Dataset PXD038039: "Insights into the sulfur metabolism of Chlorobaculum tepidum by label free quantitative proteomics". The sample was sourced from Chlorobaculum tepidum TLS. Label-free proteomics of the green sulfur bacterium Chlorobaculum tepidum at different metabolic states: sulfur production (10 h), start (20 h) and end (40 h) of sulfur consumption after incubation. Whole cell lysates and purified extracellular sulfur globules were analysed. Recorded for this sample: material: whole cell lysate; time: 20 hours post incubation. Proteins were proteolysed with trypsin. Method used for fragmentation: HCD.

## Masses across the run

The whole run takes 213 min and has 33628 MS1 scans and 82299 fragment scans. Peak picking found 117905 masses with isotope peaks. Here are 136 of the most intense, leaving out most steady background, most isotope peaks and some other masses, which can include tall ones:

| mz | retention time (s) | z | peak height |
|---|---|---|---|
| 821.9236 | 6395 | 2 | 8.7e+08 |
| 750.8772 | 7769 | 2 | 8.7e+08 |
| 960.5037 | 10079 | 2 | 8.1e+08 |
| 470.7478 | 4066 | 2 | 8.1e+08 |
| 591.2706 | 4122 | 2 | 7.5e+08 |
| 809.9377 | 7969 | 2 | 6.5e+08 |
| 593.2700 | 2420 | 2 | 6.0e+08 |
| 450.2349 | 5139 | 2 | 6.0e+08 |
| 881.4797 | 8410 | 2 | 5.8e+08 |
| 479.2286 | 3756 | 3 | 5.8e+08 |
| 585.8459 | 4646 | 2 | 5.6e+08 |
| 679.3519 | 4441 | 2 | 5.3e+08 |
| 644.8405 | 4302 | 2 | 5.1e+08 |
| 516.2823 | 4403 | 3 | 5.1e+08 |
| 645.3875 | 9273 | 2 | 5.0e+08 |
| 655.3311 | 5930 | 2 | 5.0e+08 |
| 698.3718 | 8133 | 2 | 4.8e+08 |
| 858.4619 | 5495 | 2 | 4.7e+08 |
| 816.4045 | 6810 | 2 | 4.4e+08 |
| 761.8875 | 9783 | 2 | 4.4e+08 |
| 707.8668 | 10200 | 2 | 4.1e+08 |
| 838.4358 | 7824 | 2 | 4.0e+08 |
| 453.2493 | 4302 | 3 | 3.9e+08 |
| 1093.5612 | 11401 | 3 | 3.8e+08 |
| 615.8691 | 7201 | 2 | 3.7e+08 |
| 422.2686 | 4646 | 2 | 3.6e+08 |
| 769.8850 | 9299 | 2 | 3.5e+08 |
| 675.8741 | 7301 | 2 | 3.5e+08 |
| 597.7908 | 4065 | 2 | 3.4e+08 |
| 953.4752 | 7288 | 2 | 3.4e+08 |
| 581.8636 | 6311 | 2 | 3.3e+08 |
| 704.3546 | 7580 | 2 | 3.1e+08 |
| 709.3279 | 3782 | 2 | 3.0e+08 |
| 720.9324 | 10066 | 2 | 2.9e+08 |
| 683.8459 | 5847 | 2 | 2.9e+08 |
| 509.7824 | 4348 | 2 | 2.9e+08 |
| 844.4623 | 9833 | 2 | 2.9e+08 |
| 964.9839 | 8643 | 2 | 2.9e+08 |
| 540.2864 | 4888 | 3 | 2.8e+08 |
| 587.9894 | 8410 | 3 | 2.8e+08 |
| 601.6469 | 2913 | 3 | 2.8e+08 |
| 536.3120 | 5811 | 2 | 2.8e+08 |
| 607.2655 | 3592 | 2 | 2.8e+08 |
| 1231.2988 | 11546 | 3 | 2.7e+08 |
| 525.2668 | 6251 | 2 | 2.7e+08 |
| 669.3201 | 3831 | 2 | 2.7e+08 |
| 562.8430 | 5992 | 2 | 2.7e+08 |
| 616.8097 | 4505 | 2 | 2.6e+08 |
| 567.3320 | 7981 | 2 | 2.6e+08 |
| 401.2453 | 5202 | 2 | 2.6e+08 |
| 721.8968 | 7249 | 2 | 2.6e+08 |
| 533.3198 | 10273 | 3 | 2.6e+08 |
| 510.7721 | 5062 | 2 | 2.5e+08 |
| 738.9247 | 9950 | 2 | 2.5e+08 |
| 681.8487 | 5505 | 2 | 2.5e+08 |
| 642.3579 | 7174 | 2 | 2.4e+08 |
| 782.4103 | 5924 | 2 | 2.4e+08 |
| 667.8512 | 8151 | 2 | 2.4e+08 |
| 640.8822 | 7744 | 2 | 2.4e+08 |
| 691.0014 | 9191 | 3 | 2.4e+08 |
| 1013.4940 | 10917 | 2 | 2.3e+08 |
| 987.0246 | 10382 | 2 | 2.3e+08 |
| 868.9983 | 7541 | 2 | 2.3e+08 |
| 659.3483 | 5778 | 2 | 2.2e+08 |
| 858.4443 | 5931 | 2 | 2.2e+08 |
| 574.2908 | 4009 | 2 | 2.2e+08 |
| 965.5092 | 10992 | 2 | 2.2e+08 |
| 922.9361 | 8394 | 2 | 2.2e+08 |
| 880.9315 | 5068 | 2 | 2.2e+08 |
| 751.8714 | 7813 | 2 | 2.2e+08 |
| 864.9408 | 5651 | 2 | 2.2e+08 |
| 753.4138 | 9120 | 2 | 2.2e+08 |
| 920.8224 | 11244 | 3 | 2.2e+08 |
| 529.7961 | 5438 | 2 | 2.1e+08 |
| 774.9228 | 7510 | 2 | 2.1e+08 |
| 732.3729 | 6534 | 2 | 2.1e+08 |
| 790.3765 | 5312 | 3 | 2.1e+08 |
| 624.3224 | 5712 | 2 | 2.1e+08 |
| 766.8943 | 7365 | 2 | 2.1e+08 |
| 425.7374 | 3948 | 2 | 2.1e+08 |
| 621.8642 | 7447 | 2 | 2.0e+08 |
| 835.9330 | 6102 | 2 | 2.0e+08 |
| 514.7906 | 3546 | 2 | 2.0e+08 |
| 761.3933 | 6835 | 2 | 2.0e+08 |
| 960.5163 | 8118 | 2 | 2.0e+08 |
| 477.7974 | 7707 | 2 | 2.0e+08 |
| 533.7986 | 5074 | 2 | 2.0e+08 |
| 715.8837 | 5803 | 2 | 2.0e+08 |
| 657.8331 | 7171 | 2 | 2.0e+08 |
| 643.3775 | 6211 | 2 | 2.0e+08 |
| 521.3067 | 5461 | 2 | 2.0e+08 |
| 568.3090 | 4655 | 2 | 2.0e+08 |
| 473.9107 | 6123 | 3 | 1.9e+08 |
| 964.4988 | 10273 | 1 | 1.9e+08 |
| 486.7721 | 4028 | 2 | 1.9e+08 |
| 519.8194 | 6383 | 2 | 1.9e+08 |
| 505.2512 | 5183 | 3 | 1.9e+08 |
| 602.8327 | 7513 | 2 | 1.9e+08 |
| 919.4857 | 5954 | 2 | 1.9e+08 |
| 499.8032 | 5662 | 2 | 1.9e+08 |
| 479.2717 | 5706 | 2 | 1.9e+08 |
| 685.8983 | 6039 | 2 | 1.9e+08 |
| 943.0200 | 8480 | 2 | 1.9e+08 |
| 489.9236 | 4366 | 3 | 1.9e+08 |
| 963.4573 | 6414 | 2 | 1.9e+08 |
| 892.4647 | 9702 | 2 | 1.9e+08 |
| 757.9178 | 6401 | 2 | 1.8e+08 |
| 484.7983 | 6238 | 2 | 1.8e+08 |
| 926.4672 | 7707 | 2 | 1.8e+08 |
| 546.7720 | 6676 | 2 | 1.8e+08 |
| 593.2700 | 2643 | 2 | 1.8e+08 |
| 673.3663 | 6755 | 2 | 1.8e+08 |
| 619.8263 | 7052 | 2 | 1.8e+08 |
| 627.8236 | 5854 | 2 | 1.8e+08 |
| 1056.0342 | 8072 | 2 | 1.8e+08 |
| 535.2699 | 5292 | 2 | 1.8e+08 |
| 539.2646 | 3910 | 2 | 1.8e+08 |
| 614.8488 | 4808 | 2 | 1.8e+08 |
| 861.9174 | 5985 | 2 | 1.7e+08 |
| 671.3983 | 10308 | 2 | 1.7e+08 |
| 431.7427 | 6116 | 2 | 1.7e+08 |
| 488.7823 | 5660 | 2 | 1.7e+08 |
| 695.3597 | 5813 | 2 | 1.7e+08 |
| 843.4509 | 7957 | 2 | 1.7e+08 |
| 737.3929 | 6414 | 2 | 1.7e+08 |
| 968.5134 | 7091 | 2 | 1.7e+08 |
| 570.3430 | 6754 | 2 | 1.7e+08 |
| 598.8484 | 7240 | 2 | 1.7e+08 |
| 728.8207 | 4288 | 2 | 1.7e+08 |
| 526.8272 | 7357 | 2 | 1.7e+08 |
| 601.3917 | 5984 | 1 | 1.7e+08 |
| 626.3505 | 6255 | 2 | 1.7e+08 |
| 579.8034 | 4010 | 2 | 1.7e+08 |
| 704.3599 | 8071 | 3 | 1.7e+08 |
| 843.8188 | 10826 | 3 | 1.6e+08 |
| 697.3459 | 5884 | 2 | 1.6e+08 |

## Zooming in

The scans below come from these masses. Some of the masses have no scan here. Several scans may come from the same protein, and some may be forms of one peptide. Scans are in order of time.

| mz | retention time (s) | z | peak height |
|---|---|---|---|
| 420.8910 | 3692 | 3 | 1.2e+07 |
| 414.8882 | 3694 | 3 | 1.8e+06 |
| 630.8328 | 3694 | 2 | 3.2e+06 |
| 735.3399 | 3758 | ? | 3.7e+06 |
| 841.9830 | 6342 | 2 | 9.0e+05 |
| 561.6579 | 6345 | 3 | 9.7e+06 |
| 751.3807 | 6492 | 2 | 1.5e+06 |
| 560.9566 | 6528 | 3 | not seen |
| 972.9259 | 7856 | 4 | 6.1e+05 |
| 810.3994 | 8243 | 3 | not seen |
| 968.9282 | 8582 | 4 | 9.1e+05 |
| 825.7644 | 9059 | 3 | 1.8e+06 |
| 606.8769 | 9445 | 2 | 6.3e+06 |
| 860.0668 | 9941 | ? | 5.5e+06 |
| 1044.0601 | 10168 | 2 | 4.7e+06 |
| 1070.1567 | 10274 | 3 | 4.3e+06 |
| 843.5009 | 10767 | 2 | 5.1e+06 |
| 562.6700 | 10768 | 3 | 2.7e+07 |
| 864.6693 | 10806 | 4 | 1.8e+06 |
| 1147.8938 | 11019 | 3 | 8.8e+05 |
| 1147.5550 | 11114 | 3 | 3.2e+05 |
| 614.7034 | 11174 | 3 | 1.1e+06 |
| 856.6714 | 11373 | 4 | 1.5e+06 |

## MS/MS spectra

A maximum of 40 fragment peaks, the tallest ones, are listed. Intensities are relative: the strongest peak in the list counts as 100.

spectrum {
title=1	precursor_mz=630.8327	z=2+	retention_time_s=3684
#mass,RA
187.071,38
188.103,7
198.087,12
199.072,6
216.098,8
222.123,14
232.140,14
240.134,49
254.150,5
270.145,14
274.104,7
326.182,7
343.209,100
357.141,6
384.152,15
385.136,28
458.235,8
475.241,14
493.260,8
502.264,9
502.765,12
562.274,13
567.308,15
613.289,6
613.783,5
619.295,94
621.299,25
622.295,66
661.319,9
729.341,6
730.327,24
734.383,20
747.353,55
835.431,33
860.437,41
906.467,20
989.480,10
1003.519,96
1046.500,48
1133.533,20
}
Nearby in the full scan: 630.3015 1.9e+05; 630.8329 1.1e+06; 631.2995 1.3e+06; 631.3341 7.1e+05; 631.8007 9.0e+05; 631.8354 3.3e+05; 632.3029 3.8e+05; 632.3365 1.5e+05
Ions assigned:
343.209,y(3)+
458.235,y(4)+
621.299,y(5)+
734.383,y(6)+
835.431,y(7)+
906.467,y(8)+
1003.519,y(9)+
502.264,y(9)++
326.182,y(3)-NH3+
493.260,y(9)-H2O++
240.134,b(2)-H2O+
270.145,internal PAT
661.319,internal PATLYD
First choice: EKPATLYDPAR, near certain, 99%
From: Isoprenyl synthetase (CT0256, Q8KFR6)
Probably mixed in: QSGELQGSGWGR (2+, m/z 631.30): b(2)+ 216.098, y(2)+ 232.140, y(4)+ 475.241, y(5)+ 562.274, y(6)+ 619.295, y(7)+ 747.353, y(8)+ 860.437, y(9)+ 989.480, y(10)+ 1046.500, y(11)+ 1133.533

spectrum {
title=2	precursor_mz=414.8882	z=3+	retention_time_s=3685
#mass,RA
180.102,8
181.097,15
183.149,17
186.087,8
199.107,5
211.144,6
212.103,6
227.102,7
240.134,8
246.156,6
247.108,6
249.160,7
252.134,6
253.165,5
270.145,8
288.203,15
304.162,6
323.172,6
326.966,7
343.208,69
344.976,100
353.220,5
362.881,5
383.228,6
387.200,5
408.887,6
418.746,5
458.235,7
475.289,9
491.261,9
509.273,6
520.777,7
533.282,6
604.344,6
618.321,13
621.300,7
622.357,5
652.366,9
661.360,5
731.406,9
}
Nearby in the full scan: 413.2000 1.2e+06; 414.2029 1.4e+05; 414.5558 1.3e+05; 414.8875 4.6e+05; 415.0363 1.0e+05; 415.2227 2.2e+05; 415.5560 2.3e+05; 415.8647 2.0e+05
Relative to scan 1, the neutral mass is about 18.01 Da lighter. The peaks in common include scan 1's y(3)+, y(4)+ and y(5)+.
Ions assigned:
246.156,y(2)+
343.208,y(3)+
458.235,y(4)+
621.300,y(5)+
240.134,b(2)+
509.273,b(5)+
622.357,b(6)+
491.261,b(5)-H2O+
604.344,b(6)-H2O+
408.887,precursor-H2O+++
252.134,internal PAT-H2O
270.145,internal PAT
383.228,internal PATL
First choice: [Glu->pyro-Glu]-EKPATLYDPAR, toss-up, 50% / something else, toss-up, 50%
From: Isoprenyl synthetase (CT0256, Q8KFR6), if the peptide is right

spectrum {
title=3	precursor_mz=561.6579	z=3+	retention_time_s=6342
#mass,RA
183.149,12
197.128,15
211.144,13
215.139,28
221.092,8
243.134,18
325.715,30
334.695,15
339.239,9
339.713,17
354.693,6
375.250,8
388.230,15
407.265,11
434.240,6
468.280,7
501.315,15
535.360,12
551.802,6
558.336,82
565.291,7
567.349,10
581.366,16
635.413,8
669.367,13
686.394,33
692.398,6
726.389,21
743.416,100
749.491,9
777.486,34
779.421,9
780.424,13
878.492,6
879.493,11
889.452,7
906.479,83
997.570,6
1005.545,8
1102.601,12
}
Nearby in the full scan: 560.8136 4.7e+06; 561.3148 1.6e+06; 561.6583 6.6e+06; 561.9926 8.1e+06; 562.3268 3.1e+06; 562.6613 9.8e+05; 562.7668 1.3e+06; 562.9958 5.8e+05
Ions assigned:
388.230,y(3)+
501.315,y(4)+
558.336,y(5)+
686.394,y(6)+
743.416,y(7)+
906.479,y(8)+
1005.545,y(9)+
1102.601,y(10)+
551.802,y(10)++
243.134,b(2)+
468.280,b(4)+
581.366,b(5)+
339.713,b(6)++
777.486,b(7)+
997.570,b(9)+
669.367,y(6)-NH3+
726.389,y(7)-NH3+
889.452,y(8)-NH3+
215.139,a(2)+
749.491,a(7)+
183.149,internal PL-CO
197.128,internal PV
211.144,internal PL
221.092,internal YG
339.239,internal KPL
407.265,internal PLPV
First choice: LEKPLPVYGQGLNVR, near certain, 99%
From: dTDP-glucose 4,6-dehydratase (rfbB, Q8KFL8)

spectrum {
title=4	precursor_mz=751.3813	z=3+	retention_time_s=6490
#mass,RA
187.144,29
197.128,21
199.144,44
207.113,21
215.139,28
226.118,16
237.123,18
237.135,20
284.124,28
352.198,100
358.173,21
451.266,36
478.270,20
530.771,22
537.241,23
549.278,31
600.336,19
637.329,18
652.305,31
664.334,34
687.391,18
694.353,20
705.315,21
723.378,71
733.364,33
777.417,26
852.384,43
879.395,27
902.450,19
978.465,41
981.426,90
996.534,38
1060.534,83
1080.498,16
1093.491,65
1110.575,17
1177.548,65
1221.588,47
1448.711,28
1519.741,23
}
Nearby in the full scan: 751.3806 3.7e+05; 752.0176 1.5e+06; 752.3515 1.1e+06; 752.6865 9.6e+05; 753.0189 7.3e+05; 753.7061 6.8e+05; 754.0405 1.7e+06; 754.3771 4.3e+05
Ions assigned:
549.278,y(4)+
879.395,y(7)+
978.465,y(8)+
1093.491,y(9)+
1221.588,y(10)+
1448.711,y(12)+
1519.741,y(13)+
902.450,y(16)++
215.139,b(2)+
197.128,b(2)-H2O+
187.144,a(2)+
First choice: LTYAGNLANLKDVESNPNYR, very likely, 90%
From: dTDP-glucose 4,6-dehydratase (rfbB, Q8KFL8)
Probably mixed in: ASQALSGSFGGNPVEFNEESAR (3+, m/z 752.02): b(4)+ 358.173, y(6)+ 705.315, y(7)+ 852.384, y(8)+ 981.426, y(9)+ 1080.498, y(10)+ 1177.548

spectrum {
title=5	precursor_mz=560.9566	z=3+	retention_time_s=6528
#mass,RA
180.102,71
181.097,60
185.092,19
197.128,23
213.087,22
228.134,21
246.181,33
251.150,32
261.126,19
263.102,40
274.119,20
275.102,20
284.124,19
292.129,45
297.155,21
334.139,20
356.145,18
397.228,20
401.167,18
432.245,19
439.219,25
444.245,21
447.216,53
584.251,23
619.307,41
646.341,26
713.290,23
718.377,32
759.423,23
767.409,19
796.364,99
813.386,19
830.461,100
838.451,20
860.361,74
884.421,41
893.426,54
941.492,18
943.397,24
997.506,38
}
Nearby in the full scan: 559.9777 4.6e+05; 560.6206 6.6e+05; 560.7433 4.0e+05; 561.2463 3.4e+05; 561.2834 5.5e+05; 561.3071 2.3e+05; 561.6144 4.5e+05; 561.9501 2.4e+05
Ions assigned:
813.386,y(7)+
884.421,y(8)+
997.506,y(9)+
263.102,b(2)+
334.139,b(3)+
796.364,y(7)-NH3+
First choice: FDAVIHLAAESHVDR picked at isotope +1, likely, 80% / something else, long shot, 20%
From: dTDP-glucose 4,6-dehydratase (rfbB, Q8KFL8), if the peptide is right

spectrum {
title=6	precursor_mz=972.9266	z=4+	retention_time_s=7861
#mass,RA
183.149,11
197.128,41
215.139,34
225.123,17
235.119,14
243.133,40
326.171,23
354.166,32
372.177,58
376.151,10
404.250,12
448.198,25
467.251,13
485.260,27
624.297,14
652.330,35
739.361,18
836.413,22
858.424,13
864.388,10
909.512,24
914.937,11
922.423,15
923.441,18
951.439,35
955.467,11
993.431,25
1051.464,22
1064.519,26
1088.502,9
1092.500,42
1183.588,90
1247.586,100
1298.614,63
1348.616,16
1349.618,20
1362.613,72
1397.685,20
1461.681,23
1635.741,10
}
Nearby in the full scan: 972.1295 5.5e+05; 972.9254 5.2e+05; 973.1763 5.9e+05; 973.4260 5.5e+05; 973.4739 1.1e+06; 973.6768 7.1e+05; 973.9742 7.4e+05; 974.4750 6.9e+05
Ions assigned:
652.330,y(6)+
739.361,y(7)+
1088.502,y(10)+
1348.616,y(12)+
448.198,b(3)+
864.388,b(7)+
993.431,b(8)+
1092.500,b(9)+
955.467,y(9)-H2O+
1349.618,y(12)+ M+1
First choice: FYHISTDEVYGSLGSEGM[Oxidation]FSESTPYDPHSPYSASK, toss-up, 60% / something else, toss-up, 40%
From: dTDP-glucose 4,6-dehydratase (rfbB, Q8KFL8), if the peptide is right
Probably mixed in: EIELVDPVENM[Oxidation]GAQMVR (2+, m/z 973.47): b(2)+ 243.133, b(3)+ 372.177, b(4)+ 485.260, y(8)+ 922.423, y(9)+ 1051.464, y(11)+ 1247.586, y(12)+ 1362.613, y(13)+ 1461.681

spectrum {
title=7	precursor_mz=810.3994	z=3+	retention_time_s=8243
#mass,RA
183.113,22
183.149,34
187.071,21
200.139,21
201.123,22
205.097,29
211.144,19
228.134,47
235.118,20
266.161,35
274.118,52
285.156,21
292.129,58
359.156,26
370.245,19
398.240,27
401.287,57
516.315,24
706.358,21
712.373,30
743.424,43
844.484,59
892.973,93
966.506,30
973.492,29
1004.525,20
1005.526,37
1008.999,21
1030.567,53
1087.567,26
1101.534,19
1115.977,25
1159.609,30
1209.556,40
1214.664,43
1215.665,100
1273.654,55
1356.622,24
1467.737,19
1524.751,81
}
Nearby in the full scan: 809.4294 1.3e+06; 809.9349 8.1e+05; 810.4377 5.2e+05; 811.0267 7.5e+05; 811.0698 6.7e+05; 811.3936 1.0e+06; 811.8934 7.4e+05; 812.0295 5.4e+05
Ions assigned:
401.287,y(3)+
516.315,y(4)+
844.484,y(7)+
1030.567,y(8)+
1159.609,y(9)+
1273.654,y(10)+
1467.737,y(12)+
1524.751,y(13)+
1101.534,y(19)++
228.134,b(3)+
285.156,b(4)+
200.139,a(3)+
First choice: GAVGETYNIGGHNEWTNIDLIR, very likely, 90%
From: dTDP-glucose 4,6-dehydratase (rfbB, Q8KFL8)

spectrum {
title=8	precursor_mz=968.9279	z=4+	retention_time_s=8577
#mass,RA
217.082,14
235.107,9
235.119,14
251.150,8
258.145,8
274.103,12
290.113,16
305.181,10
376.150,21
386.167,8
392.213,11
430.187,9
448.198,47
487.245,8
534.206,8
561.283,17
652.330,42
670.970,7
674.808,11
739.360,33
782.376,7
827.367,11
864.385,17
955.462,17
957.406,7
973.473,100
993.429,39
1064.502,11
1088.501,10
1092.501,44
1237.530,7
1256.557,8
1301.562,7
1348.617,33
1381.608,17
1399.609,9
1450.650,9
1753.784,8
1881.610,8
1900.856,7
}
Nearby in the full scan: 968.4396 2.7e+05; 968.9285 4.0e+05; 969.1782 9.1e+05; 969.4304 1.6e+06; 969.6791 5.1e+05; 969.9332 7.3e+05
Ions assigned:
305.181,y(3)+
392.213,y(4)+
652.330,y(6)+
739.360,y(7)+
973.473,y(9)+
487.245,y(9)++
1088.501,y(10)+
1348.617,y(12)+
674.808,y(12)++
1237.530,y(23)++
448.198,b(3)+
561.283,b(4)+
864.385,b(7)+
993.429,b(8)+
1092.501,b(9)+
1399.609,b(12)+
955.462,y(9)-H2O+
430.187,b(3)-H2O+
1381.608,b(12)-H2O+
1064.502,a(9)+
217.082,internal TD
235.107,internal FS
235.119,internal PH
251.150,internal HI
258.145,internal GSL
274.103,internal GSE
376.150,internal PYD
First choice: FYHISTDEVYGSLGSEGMFSESTPYDPHSPYSASK, very likely, 90%
From: dTDP-glucose 4,6-dehydratase (rfbB, Q8KFL8)

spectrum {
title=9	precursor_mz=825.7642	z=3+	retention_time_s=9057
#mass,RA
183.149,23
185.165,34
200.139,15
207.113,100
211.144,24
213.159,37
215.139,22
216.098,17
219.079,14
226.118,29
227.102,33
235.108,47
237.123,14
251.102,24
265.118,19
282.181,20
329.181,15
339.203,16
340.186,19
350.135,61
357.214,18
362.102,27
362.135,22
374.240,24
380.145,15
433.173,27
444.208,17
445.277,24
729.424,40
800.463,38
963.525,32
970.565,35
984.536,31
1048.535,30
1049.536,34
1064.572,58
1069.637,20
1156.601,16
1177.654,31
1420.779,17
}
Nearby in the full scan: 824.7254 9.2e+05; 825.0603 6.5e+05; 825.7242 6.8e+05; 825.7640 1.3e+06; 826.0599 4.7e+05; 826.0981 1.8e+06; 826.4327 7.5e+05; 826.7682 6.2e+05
Ions assigned:
374.240,y(3)+
445.277,y(4)+
729.424,y(7)+
800.463,y(8)+
963.525,y(9)+
1064.572,y(10)+
1177.654,y(11)+
1420.779,y(13)+
1156.601,y(21)++
235.108,b(2)+
350.135,b(3)+
357.214,y(3)-NH3+
207.113,a(2)+
215.139,internal TI
216.098,internal TN
237.123,internal YT-CO
265.118,internal YT
329.181,internal ITN
362.135,internal DYT-H2O
380.145,internal DYT
444.208,internal TNLD
First choice: YADYTITNLDKLTYAGNLANLK, near certain, 99%
From: dTDP-glucose 4,6-dehydratase (rfbB, Q8KFL8)

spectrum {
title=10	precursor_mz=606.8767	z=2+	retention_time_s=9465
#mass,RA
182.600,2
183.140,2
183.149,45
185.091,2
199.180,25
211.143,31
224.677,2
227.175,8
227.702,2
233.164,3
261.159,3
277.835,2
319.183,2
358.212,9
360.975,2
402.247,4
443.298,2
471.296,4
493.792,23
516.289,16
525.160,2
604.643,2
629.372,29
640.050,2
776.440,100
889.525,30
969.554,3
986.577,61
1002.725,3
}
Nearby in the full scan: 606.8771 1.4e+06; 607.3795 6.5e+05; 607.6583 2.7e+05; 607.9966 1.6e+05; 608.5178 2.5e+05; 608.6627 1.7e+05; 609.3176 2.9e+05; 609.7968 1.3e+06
Ions assigned:
402.247,y(3)+
516.289,y(4)+
629.372,y(5)+
776.440,y(6)+
889.525,y(7)+
986.577,y(8)+
493.792,y(8)++
227.175,b(2)+
969.554,y(8)-NH3+
199.180,a(2)+
183.149,internal IP-CO
211.143,internal IP
233.164,internal LF-CO
261.159,internal LF
358.212,internal PLF
471.296,internal IPLF
First choice: LIPLFINNIR, near certain, 99%
From: dTDP-glucose 4,6-dehydratase (rfbB, Q8KFL8)

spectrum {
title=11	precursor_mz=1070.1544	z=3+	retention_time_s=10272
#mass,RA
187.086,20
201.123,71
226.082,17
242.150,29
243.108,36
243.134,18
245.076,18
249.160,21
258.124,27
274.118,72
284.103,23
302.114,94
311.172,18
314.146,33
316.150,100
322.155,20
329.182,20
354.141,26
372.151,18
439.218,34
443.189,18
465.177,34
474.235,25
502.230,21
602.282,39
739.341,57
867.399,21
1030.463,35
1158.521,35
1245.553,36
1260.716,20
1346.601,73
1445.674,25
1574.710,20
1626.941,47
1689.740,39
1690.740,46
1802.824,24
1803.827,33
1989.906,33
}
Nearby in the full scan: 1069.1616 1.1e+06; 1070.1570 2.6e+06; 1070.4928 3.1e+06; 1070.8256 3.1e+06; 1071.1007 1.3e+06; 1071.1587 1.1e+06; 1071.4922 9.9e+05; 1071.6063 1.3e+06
Ions assigned:
439.218,y(3)+
602.282,y(4)+
739.341,y(5)+
867.399,y(6)+
1030.463,y(7)+
1158.521,y(9)+
1245.553,y(10)+
1346.601,y(11)+
1445.674,y(12)+
1574.710,y(13)+
1689.740,y(14)+
1802.824,y(15)+
201.123,b(2)+
316.150,b(3)+
502.230,b(4)+
474.235,a(4)+
243.108,internal NQ
243.134,internal LE
245.076,internal DE
258.124,internal AW
274.118,internal DW-CO
302.114,internal DW
314.146,internal NQA
354.141,internal ENQ-H2O
372.151,internal ENQ
443.189,internal ENQA
465.177,internal DWY
1690.740,y(14)+ M+1
1803.827,y(15)+ M+1
First choice: TVDWYLENQAWLDEVTSGAYQHYYEK, near certain, 99%
From: dTDP-glucose 4,6-dehydratase (rfbB, Q8KFL8)

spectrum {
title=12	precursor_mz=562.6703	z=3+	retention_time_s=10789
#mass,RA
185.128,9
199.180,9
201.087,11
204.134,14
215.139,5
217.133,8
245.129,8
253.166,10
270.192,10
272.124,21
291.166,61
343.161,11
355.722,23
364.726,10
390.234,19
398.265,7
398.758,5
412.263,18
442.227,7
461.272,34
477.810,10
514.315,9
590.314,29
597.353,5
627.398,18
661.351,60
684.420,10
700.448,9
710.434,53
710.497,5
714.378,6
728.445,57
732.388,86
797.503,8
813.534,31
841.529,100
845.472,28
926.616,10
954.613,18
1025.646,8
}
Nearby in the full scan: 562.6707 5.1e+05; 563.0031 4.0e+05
Ions assigned:
204.134,y(2)+
291.166,y(3)+
390.234,y(4)+
461.272,y(5)+
590.314,y(6)+
661.351,y(7)+
732.388,y(8)+
845.472,y(9)+
270.192,b(2)+
514.315,b(4)+
627.398,b(5)+
728.445,b(6)+
364.726,b(6)++
841.529,b(7)+
954.613,b(8)+
477.810,b(8)++
1025.646,b(9)+
714.378,y(8)-H2O+
253.166,b(2)-NH3+
710.434,b(6)-H2O+
355.722,b(6)-H2O++
412.263,b(7)-H2O++
700.448,a(6)+
813.534,a(7)+
926.616,a(8)+
185.128,internal LA
201.087,internal AE
215.139,internal LT
217.133,internal PF-CO
245.129,internal PF
272.124,internal AAE
343.161,internal AAEA
First choice: IRPFLTLLAAEAVSGK, near certain, 99%
From: Isoprenyl synthetase (CT0256, Q8KFR6)

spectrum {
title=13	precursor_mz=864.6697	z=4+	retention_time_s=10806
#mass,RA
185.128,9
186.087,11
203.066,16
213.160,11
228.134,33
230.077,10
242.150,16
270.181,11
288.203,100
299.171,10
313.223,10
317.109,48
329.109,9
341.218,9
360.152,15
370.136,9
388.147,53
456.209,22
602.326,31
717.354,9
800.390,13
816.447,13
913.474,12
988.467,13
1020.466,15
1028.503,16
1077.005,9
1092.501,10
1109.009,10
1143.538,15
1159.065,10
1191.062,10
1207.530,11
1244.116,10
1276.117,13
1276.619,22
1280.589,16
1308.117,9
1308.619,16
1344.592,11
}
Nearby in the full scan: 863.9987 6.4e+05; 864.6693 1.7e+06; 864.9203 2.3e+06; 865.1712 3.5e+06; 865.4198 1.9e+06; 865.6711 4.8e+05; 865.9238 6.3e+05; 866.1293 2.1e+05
Ions assigned:
288.203,y(2)+
602.326,y(5)+
717.354,y(6)+
1092.501,y(9)+
1207.530,y(10)+
1344.592,y(11)+
1109.009,y(18)++
1308.117,y(22)++
203.066,b(2)+
317.109,b(3)+
388.147,b(4)+
800.390,y(7)-CH4SO+
913.474,y(8)-CH4SO+
1028.503,y(9)-CH4SO+
1280.589,y(11)-CH4SO+
1077.005,y(18)-CH4SO++
1276.117,y(22)-CH4SO++
370.136,b(4)-H2O+
360.152,a(4)+
185.128,internal AL
186.087,internal NA
213.160,internal VL
228.134,internal GVA
230.077,internal DN
242.150,internal ALG
270.181,internal LGV
299.171,internal NAL
341.218,internal ALGV
1276.619,y(22)-CH4SO++ M+1
1308.619,y(22)++ M+1
First choice: SDNALGVALGIEVLHNFTLM[Oxidation]HDDIM[Oxidation]DQADLR, very likely, 90%
From: Isoprenyl synthetase (CT0256, Q8KFR6)

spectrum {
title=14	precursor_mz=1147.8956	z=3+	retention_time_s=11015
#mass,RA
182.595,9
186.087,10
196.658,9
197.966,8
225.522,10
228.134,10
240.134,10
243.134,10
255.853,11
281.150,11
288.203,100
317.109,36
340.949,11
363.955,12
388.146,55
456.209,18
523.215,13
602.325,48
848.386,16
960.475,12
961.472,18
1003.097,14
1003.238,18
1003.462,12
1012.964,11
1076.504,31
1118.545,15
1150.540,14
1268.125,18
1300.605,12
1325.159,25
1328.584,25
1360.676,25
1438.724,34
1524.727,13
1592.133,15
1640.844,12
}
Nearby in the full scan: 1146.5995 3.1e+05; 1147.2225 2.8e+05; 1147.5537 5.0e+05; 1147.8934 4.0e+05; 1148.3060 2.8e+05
Ions assigned:
288.203,y(2)+
602.325,y(5)+
848.386,y(7)+
961.472,y(8)+
1076.504,y(9)+
1328.584,y(11)+
1150.540,y(19)++
317.109,b(3)+
388.146,b(4)+
1118.545,y(19)-CH4SO++
186.087,internal NA
228.134,internal GVA
243.134,internal IE
First choice: SDNALGVALGIEVLHNFTLM[Oxidation]HDDIMDQADLR picked at isotope +2, very likely, 85% / something else, long shot, 15%
From: Isoprenyl synthetase (CT0256, Q8KFR6)

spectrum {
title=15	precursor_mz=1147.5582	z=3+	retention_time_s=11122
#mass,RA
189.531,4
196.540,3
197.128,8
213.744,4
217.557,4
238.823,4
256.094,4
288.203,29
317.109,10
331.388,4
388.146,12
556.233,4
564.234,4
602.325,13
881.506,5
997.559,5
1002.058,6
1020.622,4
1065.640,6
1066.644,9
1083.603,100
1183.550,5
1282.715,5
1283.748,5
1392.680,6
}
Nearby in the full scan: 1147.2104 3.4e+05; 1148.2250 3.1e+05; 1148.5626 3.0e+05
Ions assigned:
288.203,y(2)+
602.325,y(5)+
317.109,b(3)+
388.146,b(4)+
First choice: SDNALGVALGIEVLHNFTLM[Oxidation]HDDIMDQADLR picked at isotope +1, long shot, 35% / SDNALGVALGIEVLHNFTLMHDDIM[Oxidation]DQADLR picked at isotope +1, long shot, 20% / SDNALGVALGIEVLHN[Deamidated]FTLM[Oxidation]HDDIMDQADLR, long shot, 5% / something else, toss-up, 40%
From: Isoprenyl synthetase (CT0256, Q8KFR6), if the peptide is right

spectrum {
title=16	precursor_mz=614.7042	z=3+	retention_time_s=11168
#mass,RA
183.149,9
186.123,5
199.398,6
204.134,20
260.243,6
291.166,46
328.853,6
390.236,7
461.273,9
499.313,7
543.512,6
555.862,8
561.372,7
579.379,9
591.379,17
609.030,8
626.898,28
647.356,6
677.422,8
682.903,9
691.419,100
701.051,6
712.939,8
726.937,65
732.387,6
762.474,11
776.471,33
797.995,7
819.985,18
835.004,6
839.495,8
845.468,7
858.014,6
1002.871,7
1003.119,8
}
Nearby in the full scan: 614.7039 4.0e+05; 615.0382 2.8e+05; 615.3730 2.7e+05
Compared with scan 12, the neutral mass is about 156.10 Da heavier. The peaks in common include scan 12's y(2)+, y(3)+, y(4)+, y(5)+, y(8)+ and y(9)+. Shifted by that mass, divided by the ion's charge: that scan's b(8)++ to 555.862 (b(9)++ here).
Ions assigned:
204.134,y(2)+
291.166,y(3)+
390.236,y(4)+
461.273,y(5)+
732.387,y(8)+
845.468,y(9)+
499.313,b(8)++
555.862,b(9)++
591.379,b(10)++
626.898,b(11)++
691.419,b(12)++
726.937,b(13)++
776.471,b(14)++
819.985,b(15)++
186.123,y(2)-H2O+
682.903,b(12)-NH3++
839.495,b(16)-H2O++
609.030,precursor-NH3+++
First choice: RIRPFLTLLAAEAVSGK, near certain, 99%
From: Isoprenyl synthetase (CT0256, Q8KFR6)

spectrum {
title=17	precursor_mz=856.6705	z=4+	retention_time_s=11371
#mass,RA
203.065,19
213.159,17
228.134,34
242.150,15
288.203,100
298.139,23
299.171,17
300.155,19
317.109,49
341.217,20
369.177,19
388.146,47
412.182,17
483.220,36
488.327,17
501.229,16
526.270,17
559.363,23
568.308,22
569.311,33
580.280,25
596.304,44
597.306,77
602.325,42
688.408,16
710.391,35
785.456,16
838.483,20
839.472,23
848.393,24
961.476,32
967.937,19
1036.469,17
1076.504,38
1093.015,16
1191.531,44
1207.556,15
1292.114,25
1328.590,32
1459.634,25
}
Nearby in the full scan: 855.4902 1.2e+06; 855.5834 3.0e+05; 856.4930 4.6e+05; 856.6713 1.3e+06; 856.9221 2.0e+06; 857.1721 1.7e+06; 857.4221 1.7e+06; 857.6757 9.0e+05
Compared with scan 13, this peptide measures about 32.00 Da lighter. Shared peaks include scan 13's b(2)+, b(3)+, b(4)+, y(2)+ and y(5)+. Shifted by that mass, divided by the ion's charge: scan 13's y(18)++ to 1093.015, y(22)++ to 1292.114.
Ions assigned:
288.203,y(2)+
602.325,y(5)+
848.393,y(7)+
961.476,y(8)+
1076.504,y(9)+
1191.531,y(10)+
1328.590,y(11)+
1459.634,y(12)+
967.937,y(16)++
1036.469,y(17)++
1093.015,y(18)++
1292.114,y(22)++
203.065,b(2)+
317.109,b(3)+
388.146,b(4)+
501.229,b(5)+
483.220,b(5)-H2O+
213.159,internal VL
228.134,internal GVA
242.150,internal ALG
299.171,internal NAL
300.155,internal GIE
341.217,internal ALGV
First choice: SDNALGVALGIEVLHNFTLMHDDIMDQADLR, near certain, 99%
From: Isoprenyl synthetase (CT0256, Q8KFR6)

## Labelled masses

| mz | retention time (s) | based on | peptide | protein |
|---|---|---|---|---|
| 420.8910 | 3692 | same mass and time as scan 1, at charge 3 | EKPATLYDPAR | Isoprenyl synthetase (Q8KFR6) |
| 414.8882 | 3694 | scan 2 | [Glu->pyro-Glu]-EKPATLYDPAR (uncertain) | Isoprenyl synthetase (Q8KFR6), if the peptide is right |
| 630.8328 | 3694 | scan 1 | EKPATLYDPAR | Isoprenyl synthetase (Q8KFR6) |
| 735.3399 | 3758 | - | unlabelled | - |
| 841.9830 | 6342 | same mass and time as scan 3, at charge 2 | LEKPLPVYGQGLNVR | rfbB |
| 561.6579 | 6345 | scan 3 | LEKPLPVYGQGLNVR | rfbB |
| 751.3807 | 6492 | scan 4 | LTYAGNLANLKDVESNPNYR | rfbB |
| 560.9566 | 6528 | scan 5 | FDAVIHLAAESHVDR picked at isotope +1 (uncertain) | rfbB, if the peptide is right |
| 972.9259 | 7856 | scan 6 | FYHISTDEVYGSLGSEGM[Oxidation]FSESTPYDPHSPYSASK (uncertain) | rfbB, if the peptide is right |
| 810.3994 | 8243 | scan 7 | GAVGETYNIGGHNEWTNIDLIR | rfbB |
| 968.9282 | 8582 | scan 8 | FYHISTDEVYGSLGSEGMFSESTPYDPHSPYSASK | rfbB |
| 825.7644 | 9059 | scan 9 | YADYTITNLDKLTYAGNLANLK | rfbB |
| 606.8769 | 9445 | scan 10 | LIPLFINNIR | rfbB |
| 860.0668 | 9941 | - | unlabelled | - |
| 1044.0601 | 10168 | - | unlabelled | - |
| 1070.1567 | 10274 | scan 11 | TVDWYLENQAWLDEVTSGAYQHYYEK | rfbB |
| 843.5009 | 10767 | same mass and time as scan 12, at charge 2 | IRPFLTLLAAEAVSGK | Isoprenyl synthetase (Q8KFR6) |
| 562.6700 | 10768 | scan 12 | IRPFLTLLAAEAVSGK | Isoprenyl synthetase (Q8KFR6) |
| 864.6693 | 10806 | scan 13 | SDNALGVALGIEVLHNFTLM[Oxidation]HDDIM[Oxidation]DQADLR | Isoprenyl synthetase (Q8KFR6) |
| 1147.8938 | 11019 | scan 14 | SDNALGVALGIEVLHNFTLM[Oxidation]HDDIMDQADLR picked at isotope +2 | Isoprenyl synthetase (Q8KFR6) |
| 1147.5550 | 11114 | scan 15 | SDNALGVALGIEVLHNFTLM[Oxidation]HDDIMDQADLR picked at isotope +1 (only a guess) | Isoprenyl synthetase (Q8KFR6), if the peptide is right |
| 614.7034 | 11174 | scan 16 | RIRPFLTLLAAEAVSGK | Isoprenyl synthetase (Q8KFR6) |
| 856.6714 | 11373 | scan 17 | SDNALGVALGIEVLHNFTLMHDDIMDQADLR | Isoprenyl synthetase (Q8KFR6) |

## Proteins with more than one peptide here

- Scans 1, 12, 13, 14, 16 and 17: 4 peptides of Isoprenyl synthetase (CT0256, Q8KFR6). These scans cover residues 32-42 and 51-98 of its 332 residues. Scans 2 and 15 may belong here too.
- Scans 3, 4, 7, 8, 9, 10 and 11: 7 peptides of dTDP-glucose 4,6-dehydratase (rfbB, Q8KFL8). These scans cover residues 24-54, 125-159, 195-219, 238-259 and 319-344 of its 349 residues. Scans 5 and 6 may belong here too.